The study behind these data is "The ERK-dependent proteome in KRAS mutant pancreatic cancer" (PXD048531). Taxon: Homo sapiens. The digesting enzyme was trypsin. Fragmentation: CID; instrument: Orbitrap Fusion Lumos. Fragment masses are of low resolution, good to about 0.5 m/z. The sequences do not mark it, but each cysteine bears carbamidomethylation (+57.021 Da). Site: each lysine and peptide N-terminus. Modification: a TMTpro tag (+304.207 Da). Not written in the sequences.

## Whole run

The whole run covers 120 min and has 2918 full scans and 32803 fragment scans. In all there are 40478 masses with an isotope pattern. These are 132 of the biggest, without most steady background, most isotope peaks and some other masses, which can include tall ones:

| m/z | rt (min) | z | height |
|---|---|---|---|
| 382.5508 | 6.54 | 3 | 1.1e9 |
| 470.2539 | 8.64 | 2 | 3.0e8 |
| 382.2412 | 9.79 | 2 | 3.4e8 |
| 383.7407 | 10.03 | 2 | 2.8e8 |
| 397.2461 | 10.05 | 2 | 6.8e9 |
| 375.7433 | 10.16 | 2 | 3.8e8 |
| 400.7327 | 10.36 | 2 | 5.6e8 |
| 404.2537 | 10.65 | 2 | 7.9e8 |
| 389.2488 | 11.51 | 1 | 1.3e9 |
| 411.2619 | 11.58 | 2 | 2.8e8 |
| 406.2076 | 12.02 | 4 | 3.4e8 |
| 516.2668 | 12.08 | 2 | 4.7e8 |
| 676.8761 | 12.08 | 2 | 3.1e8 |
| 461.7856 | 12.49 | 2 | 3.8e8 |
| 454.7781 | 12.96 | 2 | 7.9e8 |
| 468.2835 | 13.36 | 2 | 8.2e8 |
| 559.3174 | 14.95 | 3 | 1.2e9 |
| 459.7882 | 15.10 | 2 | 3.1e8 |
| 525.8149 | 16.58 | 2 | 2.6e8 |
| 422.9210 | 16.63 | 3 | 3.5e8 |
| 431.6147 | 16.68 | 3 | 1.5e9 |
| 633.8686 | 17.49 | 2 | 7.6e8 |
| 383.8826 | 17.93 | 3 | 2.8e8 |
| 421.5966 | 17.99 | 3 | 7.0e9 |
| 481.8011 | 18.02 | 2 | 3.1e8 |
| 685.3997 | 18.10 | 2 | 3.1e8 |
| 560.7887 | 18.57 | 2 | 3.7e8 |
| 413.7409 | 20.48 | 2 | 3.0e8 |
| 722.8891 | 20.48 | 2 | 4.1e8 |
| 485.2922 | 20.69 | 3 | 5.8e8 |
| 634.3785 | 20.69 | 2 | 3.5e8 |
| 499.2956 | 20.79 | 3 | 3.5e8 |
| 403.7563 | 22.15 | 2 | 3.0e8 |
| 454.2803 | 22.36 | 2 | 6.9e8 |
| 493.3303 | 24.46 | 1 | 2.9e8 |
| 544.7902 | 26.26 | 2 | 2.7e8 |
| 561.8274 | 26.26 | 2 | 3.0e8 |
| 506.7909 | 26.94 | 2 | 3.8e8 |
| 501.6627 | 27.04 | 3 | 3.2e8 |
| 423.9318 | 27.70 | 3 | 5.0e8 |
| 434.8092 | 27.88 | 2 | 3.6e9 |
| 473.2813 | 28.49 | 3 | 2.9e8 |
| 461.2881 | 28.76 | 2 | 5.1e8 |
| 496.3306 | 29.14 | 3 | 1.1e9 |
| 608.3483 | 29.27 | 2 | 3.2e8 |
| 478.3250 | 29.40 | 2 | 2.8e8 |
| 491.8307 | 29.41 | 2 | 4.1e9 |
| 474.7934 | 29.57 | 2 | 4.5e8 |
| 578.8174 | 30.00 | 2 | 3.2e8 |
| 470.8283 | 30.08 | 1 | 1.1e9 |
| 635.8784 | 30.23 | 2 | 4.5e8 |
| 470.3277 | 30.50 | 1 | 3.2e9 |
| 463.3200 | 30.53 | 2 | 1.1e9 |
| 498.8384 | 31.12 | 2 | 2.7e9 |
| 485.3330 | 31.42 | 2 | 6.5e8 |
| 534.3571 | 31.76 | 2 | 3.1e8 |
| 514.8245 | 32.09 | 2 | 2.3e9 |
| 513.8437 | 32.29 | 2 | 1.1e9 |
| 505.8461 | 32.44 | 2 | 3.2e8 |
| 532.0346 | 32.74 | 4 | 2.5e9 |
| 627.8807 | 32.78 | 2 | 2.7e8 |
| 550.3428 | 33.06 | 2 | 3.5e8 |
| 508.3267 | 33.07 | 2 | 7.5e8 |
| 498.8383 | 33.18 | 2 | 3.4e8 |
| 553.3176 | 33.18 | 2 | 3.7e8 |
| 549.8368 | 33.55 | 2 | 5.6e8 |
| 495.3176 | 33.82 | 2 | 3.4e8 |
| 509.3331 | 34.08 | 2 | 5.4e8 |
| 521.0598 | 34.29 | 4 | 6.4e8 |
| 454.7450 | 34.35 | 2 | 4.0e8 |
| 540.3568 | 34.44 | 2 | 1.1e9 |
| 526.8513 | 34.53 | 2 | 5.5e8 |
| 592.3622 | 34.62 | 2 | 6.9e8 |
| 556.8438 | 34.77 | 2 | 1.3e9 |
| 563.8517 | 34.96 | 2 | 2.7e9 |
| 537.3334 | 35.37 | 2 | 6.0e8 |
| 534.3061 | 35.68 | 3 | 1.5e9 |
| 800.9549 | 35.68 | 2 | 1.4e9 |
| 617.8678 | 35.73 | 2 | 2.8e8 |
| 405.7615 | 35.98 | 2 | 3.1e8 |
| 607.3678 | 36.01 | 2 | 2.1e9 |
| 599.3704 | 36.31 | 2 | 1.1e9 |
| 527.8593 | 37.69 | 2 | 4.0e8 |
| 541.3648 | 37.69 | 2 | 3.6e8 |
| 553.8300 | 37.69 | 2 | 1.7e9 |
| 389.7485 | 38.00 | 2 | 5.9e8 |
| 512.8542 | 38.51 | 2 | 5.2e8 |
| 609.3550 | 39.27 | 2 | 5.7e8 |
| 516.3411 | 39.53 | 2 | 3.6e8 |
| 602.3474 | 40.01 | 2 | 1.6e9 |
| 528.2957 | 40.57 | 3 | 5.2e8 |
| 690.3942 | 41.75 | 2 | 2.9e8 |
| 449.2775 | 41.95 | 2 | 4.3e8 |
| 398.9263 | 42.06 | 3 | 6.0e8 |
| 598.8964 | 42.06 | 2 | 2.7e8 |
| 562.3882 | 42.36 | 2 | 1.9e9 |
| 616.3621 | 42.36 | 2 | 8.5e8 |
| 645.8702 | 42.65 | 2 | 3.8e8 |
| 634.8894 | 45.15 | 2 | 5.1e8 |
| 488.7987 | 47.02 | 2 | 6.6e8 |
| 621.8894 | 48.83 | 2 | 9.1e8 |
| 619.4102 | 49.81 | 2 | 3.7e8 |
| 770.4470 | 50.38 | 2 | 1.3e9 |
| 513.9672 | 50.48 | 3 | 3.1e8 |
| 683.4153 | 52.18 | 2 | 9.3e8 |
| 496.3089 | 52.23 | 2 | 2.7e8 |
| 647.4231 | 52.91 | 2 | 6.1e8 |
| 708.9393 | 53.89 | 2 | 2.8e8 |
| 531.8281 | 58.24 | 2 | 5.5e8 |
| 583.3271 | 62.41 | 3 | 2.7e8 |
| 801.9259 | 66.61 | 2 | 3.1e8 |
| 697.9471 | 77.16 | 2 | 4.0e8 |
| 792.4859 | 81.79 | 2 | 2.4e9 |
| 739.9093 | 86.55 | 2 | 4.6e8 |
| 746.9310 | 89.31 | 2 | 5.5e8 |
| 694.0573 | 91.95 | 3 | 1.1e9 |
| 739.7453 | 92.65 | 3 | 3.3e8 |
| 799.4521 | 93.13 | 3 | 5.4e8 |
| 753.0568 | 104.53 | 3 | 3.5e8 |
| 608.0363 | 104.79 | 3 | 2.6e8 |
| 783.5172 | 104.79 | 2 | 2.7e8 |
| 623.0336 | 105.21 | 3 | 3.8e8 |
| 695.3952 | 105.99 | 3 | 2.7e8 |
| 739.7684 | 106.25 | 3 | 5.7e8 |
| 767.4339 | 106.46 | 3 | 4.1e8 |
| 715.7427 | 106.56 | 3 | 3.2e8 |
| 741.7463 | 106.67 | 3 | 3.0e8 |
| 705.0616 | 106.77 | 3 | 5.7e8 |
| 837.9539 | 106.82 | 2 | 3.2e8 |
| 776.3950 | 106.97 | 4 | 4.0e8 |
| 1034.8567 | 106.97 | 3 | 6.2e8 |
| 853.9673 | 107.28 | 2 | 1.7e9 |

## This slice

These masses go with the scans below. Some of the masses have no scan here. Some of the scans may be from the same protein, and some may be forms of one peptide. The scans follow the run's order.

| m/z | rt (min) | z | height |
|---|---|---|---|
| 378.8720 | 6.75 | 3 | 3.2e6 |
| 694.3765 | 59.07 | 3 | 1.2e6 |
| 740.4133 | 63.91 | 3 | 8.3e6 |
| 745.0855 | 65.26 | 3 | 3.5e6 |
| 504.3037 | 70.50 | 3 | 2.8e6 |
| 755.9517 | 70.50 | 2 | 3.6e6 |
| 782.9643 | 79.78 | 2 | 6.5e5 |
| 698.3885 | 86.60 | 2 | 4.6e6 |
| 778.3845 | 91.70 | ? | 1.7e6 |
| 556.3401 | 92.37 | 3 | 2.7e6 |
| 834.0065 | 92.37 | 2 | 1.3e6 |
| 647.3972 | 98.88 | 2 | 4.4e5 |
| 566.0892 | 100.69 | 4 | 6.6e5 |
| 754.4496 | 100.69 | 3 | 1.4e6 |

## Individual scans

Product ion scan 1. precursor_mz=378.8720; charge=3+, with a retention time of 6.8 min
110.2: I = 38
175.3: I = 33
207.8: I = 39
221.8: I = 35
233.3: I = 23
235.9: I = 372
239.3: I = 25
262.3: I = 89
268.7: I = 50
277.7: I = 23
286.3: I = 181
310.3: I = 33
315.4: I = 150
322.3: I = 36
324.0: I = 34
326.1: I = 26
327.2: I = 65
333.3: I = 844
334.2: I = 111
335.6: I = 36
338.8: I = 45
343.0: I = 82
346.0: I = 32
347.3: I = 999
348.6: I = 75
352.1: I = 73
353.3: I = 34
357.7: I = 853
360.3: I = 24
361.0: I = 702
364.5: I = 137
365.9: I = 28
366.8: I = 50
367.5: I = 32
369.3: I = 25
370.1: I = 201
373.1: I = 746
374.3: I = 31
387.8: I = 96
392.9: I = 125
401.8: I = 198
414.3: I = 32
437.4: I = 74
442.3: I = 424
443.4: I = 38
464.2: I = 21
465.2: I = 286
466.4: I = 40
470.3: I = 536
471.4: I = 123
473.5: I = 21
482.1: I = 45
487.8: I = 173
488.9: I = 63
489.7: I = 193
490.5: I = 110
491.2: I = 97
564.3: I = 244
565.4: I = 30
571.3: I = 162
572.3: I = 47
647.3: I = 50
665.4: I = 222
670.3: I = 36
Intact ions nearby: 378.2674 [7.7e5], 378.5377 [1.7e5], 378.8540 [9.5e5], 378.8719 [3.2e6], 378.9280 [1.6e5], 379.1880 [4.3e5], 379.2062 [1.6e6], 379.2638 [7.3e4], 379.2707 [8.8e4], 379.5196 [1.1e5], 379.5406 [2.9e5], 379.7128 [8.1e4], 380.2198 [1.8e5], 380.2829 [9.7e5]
Assignments:
mz,ion
262.3,y(2) +SR
333.3,y(3) +A
470.3,y(4) +H
235.9,y(4) 2+
571.3,y(5) +T
286.3,y(5) 2+
670.3,y(6) +V
465.2,b(1) +C
564.3,b(2) +V
665.4,b(3) +T
401.8,b(4) 2+ +H
392.9,b(4)-H2O 2+
373.1,p-H2O 3+
110.2,imm. H
466.4,b(1) iso1
471.4,y(4) iso1
565.4,b(2) iso1
572.3,y(5) iso1
First choice: CVTHASR (99%)

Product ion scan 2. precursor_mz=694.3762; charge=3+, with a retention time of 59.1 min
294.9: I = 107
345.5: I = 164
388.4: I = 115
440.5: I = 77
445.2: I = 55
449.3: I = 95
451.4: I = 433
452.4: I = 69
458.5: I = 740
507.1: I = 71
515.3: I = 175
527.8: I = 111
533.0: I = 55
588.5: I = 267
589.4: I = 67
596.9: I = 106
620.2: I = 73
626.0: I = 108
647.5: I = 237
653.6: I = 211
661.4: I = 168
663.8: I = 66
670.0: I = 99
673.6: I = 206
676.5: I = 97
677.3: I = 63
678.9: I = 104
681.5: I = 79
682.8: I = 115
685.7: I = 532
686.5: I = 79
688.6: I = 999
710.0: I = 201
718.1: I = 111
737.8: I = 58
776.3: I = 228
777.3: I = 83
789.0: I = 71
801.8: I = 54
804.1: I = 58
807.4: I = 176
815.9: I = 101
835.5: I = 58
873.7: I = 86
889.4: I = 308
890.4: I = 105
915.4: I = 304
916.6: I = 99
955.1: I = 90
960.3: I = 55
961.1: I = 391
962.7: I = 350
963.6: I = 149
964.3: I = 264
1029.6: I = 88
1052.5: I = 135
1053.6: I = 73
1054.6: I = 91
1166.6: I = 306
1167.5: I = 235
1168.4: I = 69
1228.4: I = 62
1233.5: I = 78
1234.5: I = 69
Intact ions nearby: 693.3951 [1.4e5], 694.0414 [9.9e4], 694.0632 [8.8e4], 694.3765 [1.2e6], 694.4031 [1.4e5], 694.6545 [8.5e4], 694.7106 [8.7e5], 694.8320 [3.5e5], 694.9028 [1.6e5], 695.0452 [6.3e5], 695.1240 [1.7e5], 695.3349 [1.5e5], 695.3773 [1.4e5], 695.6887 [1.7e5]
Assignments:
mz,ion
451.4,y(1) +K
588.5,y(2) +H
294.9,y(2) 2+
345.5,y(3) 2+ +T
915.4,y(5) +PE
458.5,y(5) 2+
1029.6,y(6) +N
515.3,y(6) 2+
596.9,y(7) 2+ +Y
653.6,y(8) 2+ +L
718.1,y(9) 2+ +E
804.1,y(11) 2+ +GD
647.5,b(4)
776.3,b(5) +E
889.4,b(6) +L
445.2,b(6) 2+
1052.5,b(7) +Y
1166.6,b(8) +N
815.9,b(12) 2+
688.6,p-H2O 3+
452.4,y(1) iso1
589.4,y(2) iso1
777.3,b(5) iso1
890.4,b(6) iso1
1053.6,b(7) iso1
1167.5,b(8) iso1
First choice: GIGDELYNPETHK (99%)

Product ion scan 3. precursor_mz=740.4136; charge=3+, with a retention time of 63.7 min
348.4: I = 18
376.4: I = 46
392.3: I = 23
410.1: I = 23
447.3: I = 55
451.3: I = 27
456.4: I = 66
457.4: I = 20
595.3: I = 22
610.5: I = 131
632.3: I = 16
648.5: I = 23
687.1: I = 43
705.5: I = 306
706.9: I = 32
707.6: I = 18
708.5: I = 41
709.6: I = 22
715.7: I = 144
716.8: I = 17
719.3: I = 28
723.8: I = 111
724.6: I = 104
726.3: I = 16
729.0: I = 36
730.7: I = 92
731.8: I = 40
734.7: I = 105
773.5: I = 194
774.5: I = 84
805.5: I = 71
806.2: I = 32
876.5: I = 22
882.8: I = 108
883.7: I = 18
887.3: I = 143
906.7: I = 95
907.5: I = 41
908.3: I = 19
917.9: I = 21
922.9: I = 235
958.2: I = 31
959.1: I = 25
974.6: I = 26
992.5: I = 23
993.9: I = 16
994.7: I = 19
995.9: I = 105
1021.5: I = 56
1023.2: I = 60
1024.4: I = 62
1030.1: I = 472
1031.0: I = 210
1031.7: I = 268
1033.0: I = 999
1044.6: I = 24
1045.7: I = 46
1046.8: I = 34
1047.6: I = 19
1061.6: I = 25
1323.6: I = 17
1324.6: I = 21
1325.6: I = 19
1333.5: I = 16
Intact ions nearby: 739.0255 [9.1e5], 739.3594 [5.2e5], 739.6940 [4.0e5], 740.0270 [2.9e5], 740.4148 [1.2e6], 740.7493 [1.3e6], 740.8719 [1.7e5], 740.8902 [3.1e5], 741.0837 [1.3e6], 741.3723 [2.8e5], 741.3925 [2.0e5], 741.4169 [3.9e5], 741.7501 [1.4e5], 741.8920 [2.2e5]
Assignments:
mz,ion
456.4,y(4)
723.8,y(13) 2+
805.5,y(14) 2+ +Y
887.3,y(15) 2+ +Y
922.9,y(16) 2+ +A
376.4,b(1) +A
447.3,b(2) +A
610.5,b(3) +Y
773.5,b(4) +Y
648.5,b(9) 2+
882.8,b(13) 2+
974.6,b(15) 2+ +PS
1023.2,b(16) 2+ +P
708.5,y(6)-NH3
906.7,y(8)-H2O
734.7,p-H2O 3+
457.4,y(4) iso1
709.6,y(6)-NH3 iso1
774.5,b(4) iso1
907.5,y(8)-H2O iso1
First choice: AAYYPPSQIAQLRPSPR (90%)

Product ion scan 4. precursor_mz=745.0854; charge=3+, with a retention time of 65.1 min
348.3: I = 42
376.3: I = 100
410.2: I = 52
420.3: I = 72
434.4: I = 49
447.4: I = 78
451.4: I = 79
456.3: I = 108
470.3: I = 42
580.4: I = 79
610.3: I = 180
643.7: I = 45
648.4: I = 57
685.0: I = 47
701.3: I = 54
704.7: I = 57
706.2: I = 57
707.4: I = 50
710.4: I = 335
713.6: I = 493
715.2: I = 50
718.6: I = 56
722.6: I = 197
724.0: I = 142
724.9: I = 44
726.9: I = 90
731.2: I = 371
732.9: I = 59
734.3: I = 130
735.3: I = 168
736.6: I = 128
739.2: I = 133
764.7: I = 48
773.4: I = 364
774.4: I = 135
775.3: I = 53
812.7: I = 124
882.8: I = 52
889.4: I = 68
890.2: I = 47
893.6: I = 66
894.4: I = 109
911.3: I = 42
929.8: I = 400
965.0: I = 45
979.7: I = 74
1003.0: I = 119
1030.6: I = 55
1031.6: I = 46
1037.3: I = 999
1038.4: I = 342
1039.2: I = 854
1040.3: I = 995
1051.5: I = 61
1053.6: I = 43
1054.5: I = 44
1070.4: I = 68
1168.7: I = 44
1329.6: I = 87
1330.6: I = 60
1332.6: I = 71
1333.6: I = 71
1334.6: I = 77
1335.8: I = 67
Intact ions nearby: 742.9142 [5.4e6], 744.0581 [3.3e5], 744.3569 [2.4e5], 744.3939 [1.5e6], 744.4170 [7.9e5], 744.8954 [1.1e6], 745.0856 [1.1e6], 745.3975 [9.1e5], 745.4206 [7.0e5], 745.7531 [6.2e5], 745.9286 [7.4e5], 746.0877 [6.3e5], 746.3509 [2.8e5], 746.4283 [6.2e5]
Compared with scan 3, the neutral mass is about 14.02 Da heavier. Recurring here: scan 3's b(1), b(2), b(3), b(4), b(9) 2+ and y(4). Shifted by that mass, divided by the ion's charge: that scan's y(13) 2+ to 731.2, y(14) 2+ to 812.7, y(15) 2+ to 894.4, y(16) 2+ to 929.8.
Assignments:
mz,ion
456.3,y(4)
434.4,y(7) 2+ +QLR[+14.0157]
731.2,y(13) 2+
812.7,y(14) 2+ +Y
894.4,y(15) 2+ +Y
929.8,y(16) 2+ +A
376.3,b(1) +A
447.4,b(2) +A
610.3,b(3) +Y
773.4,b(4) +Y
1054.5,b(7) +PPS
648.4,b(9) 2+ +QI
348.3,a(1)
774.4,b(4) iso1
First choice: AAYYPPSQIAQLR[+14.0157]PSPR (85%) or something unlisted (15%)

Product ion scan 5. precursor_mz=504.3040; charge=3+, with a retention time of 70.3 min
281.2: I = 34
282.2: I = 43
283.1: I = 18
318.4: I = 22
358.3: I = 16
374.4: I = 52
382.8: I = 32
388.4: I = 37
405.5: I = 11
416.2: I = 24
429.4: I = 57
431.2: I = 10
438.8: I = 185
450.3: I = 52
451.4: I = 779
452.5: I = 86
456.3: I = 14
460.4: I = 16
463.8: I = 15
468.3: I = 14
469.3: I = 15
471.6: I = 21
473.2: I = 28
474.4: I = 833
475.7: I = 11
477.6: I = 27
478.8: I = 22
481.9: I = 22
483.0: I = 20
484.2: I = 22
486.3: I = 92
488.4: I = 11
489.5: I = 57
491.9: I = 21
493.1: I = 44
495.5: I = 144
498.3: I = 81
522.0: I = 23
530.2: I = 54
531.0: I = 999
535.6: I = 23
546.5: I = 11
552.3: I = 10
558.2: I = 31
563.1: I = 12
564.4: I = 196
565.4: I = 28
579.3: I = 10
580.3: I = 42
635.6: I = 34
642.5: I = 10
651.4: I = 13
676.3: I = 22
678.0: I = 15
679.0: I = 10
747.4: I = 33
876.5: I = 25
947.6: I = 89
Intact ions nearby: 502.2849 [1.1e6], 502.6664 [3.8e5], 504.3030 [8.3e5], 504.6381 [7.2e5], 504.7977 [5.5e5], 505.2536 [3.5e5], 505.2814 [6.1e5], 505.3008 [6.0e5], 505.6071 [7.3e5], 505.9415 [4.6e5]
Assignments:
mz,ion
451.4,y(1) +K
564.4,y(2) +L
635.6,y(3) +A
318.4,y(3) 2+
382.8,y(4) 2+ +E
876.5,b(5)
438.8,b(5) 2+
947.6,b(6) +A
474.4,b(6) 2+
531.0,b(7) 2+ +L
522.0,b(7)-H2O 2+
452.5,y(1) iso1
565.4,y(2) iso1
First choice: EELAEALK (95%)

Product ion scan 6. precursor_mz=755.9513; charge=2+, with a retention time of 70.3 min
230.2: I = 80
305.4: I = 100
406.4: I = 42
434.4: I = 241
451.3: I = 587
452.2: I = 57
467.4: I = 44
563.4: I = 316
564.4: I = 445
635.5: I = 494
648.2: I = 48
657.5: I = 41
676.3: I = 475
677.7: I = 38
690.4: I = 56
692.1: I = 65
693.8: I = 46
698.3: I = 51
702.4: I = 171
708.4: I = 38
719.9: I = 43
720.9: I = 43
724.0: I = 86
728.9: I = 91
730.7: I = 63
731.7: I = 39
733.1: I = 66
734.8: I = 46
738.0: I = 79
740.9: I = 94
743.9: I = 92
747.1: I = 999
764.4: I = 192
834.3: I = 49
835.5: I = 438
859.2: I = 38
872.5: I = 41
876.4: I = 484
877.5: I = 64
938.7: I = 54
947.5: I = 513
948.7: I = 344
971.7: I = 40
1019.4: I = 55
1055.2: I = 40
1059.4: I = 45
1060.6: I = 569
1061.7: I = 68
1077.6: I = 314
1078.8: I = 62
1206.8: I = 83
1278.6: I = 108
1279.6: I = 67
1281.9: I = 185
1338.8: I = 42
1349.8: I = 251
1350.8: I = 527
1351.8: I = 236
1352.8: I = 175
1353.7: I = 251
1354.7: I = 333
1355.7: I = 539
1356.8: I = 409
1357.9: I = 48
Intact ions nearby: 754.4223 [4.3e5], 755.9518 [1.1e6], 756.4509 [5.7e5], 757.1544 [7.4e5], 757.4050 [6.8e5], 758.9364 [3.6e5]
Same neutral mass as scan 5, at another charge and at about the same time. Shared peaks include that scan's b(5), b(6), y(1), y(2) and y(3).
Assignments:
mz,ion
451.3,y(1) +K
564.4,y(2) +L
635.5,y(3) +A
764.4,y(4) +E
835.5,y(5) +A
1077.6,y(7) +EL
434.4,b(1) +E
563.4,b(2) +E
676.3,b(3) +L
876.4,b(5) +AE
947.5,b(6) +A
1060.6,b(7) +L
406.4,a(1)
648.2,a(3)
747.1,p-H2O 2+
452.2,y(1) iso1
877.5,b(5) iso1
1061.7,b(7) iso1
1078.8,y(7) iso1
First choice: EELAEALK (99%)

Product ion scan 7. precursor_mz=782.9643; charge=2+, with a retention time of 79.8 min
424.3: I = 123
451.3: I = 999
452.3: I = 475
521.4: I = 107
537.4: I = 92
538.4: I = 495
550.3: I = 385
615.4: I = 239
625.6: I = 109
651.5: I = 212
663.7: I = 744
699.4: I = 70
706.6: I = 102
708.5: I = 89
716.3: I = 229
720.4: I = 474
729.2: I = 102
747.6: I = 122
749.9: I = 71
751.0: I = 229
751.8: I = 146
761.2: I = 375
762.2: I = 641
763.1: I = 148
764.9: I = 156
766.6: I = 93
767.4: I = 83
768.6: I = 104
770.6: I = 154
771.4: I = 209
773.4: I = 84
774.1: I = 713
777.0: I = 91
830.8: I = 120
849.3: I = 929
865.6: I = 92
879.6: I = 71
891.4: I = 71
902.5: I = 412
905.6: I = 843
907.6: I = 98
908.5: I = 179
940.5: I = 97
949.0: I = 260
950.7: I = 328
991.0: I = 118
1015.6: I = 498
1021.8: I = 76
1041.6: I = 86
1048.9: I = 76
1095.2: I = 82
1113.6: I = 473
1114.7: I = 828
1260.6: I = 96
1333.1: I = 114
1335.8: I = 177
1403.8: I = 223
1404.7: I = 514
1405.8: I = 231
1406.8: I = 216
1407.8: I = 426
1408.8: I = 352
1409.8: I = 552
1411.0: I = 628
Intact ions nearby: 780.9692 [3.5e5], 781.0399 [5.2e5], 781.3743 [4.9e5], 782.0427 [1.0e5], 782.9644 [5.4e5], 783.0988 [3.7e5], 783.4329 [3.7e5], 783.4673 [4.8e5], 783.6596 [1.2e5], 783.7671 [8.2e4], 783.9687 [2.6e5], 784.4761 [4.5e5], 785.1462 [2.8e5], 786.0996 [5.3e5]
Assignments:
mz,ion
451.3,y(1) +K
550.3,y(2) +V
663.7,y(3) +L
849.3,y(5) +GE
950.7,y(6) +T
1113.6,y(7) +Y
615.4,b(2) +FY
716.3,b(3) +T
773.4,b(4) +G
902.5,b(5) +E
1015.6,b(6) +L
1114.7,b(7) +V
699.4,b(3)-NH3
424.3,a(1)
774.1,p-H2O 2+
First choice: FYTGELVK (99%)

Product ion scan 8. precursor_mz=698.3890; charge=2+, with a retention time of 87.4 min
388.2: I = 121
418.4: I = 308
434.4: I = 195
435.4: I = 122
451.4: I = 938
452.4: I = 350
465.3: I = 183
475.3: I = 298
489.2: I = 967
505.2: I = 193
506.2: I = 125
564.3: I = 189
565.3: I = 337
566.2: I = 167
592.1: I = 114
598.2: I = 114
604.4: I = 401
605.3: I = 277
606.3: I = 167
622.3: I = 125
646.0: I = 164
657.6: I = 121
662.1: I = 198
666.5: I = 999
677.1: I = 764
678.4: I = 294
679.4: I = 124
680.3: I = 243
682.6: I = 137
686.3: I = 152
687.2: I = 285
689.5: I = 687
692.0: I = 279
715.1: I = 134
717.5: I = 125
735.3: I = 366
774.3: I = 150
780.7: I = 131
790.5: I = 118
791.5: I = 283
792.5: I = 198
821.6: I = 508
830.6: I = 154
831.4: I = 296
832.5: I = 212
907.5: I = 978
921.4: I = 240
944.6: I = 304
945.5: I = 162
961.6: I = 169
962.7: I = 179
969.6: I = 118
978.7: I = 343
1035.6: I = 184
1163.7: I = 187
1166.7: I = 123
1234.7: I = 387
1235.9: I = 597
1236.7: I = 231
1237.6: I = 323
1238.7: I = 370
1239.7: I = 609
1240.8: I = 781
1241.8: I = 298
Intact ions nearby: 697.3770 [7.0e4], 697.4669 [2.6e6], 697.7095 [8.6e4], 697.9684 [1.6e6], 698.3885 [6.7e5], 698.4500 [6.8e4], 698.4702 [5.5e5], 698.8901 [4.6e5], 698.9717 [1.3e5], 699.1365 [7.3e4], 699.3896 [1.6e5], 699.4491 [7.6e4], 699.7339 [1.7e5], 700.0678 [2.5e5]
Assignments:
mz,ion
489.2,y(3) +QWR
774.3,y(6) +LGD
921.4,y(7) +F
475.3,b(2) +GI
622.3,b(3) +F
735.3,b(4) +L
907.5,b(6) +GD
1035.6,b(7) +Q
717.5,b(4)-H2O
604.4,y(4) or b(3)-H2O
689.5,p-H2O 2+
First choice: GIFLGDQWR (60%) or something unlisted (40%)

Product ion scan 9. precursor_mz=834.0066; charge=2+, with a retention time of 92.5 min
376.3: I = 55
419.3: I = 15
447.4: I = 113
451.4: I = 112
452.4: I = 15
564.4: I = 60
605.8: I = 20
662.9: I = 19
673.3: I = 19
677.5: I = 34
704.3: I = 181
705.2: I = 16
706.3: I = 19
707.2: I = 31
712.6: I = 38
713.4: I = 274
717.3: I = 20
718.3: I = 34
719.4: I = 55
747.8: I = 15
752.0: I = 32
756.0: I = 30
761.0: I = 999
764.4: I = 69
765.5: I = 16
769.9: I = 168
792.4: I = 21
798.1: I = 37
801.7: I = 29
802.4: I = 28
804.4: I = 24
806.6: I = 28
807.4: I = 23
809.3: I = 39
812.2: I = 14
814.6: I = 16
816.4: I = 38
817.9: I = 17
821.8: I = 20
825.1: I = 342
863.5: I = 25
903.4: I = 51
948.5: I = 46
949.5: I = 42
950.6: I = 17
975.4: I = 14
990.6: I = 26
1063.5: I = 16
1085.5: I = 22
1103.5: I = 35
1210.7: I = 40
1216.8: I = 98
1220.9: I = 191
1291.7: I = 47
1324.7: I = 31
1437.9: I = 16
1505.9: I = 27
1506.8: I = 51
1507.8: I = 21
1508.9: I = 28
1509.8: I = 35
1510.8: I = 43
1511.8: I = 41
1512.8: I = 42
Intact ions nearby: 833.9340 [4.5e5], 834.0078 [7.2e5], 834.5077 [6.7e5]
Assignments:
mz,ion
451.4,y(1) +K
564.4,y(2) +L
677.5,y(3) +L
764.4,y(4) +S
863.5,y(5) +V
1220.9,y(8) +PEM
1291.7,y(9) +A
376.3,b(1) +A
447.4,b(2) +A
804.4,b(5) +PEM
903.4,b(6) +V
990.6,b(7) +S
1216.8,b(9) +LL
825.1,p-H2O 2+
452.4,y(1) iso1
765.5,y(4) iso1
First choice: AAPEMVSLLK (99%)

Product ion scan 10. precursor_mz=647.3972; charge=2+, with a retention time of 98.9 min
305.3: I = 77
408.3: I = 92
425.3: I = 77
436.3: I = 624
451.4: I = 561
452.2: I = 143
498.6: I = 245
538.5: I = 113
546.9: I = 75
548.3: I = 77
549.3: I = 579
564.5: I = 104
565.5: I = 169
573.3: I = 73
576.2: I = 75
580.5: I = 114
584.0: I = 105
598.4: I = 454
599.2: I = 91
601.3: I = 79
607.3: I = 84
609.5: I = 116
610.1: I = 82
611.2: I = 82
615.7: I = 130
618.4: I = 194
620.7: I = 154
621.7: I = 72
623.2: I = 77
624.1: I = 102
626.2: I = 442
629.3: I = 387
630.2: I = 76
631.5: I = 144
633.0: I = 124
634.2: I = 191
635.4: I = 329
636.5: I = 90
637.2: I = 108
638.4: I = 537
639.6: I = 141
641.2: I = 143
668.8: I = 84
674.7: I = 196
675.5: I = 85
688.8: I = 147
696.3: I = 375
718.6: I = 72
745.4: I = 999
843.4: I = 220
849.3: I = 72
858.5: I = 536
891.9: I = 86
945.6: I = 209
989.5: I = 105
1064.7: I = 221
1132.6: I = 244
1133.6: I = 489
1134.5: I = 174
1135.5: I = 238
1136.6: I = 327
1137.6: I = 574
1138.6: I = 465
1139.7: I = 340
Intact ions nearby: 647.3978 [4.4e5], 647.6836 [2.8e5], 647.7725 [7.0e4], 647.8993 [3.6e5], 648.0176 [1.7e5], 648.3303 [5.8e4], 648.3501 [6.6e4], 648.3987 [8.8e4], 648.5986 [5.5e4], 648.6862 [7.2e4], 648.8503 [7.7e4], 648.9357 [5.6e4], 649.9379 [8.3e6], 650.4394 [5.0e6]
Assignments: no assignments
First choice: not identified

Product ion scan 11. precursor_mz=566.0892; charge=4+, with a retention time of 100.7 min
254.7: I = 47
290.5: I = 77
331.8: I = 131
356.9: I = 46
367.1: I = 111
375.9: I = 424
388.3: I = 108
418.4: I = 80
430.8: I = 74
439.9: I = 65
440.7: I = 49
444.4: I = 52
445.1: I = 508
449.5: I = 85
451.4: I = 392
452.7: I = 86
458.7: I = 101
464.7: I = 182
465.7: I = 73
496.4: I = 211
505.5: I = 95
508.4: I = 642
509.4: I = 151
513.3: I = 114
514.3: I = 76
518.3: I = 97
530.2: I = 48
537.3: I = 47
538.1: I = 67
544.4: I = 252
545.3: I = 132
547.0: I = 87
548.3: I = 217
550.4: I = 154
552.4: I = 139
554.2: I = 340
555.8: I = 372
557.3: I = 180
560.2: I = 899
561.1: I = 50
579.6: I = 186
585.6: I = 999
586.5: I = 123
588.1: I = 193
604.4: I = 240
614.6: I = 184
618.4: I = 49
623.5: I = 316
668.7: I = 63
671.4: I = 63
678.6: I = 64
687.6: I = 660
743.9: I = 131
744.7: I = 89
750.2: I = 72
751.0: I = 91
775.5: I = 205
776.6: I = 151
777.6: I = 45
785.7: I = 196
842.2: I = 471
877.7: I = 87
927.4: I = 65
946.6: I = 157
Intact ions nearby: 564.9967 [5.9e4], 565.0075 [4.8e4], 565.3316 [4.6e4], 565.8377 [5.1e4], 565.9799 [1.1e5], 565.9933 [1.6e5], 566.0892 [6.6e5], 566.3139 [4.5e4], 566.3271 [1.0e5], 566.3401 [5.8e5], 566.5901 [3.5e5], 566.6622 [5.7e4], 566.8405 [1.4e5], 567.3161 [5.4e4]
Assignments:
mz,ion
451.4,y(1) +K
508.4,y(2) +G
254.7,y(2) 2+
290.5,y(3) 2+ +A
588.1,y(8) 2+
623.5,y(9) 2+ +A
687.6,y(10) 2+ +Q
743.9,y(11) 2+ +I
418.4,b(1) +L
775.5,b(4) +FPL
544.4,b(7) 2+ +IQA
785.7,b(11) 2+
842.2,b(12) 2+ +L
877.7,b(13) 2+ +A
537.3,a(2)
579.6,y(3) or y(8)-NH3 2+
509.4,y(2) iso1
First choice: LFPLIQAM[+15.9949]HPTLAGK (99%)

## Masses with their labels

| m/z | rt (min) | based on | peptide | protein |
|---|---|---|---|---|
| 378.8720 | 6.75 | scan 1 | CVTHASR | PUM1 (or a close relative) |
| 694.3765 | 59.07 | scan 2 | GIGDELYNPETHK | ATP13A3 |
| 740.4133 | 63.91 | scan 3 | AAYYPPSQIAQLRPSPR | PABPC1 |
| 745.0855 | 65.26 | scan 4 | AAYYPPSQIAQLR[+14.0157]PSPR | PABPC1 |
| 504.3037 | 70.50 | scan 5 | EELAEALK | MCM4 |
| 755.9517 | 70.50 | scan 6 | EELAEALK | MCM4 |
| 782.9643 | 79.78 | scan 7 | FYTGELVK | ATP13A3 |
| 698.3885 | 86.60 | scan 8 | GIFLGDQWR (uncertain) | PUM1, if the peptide is right |
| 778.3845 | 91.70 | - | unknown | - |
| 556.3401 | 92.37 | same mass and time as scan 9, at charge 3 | AAPEMVSLLK | GCDH |
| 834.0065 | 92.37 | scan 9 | AAPEMVSLLK | GCDH |
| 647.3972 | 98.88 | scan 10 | unknown | - |
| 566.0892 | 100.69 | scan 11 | LFPLIQAM[+15.9949]HPTLAGK | PABPC1 (or a close relative) |
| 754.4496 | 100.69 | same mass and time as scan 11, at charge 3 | LFPLIQAM[+15.9949]HPTLAGK | PABPC1 (or a close relative) |

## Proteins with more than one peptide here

- Scans 2 and 7: 2 peptides of Polyamine-transporting ATPase 13A3 (ATP13A3, Q9H7F0). These scans cover residues 343-355 and 370-377 of its 1226 residues.
- Scans 3, 4 and 11: 2 peptides of Polyadenylate-binding protein 1 (PABPC1, P11940). These scans cover residues 420-436 and 566-580 of its 636 residues. 1 of the peptides could also come from a close relative.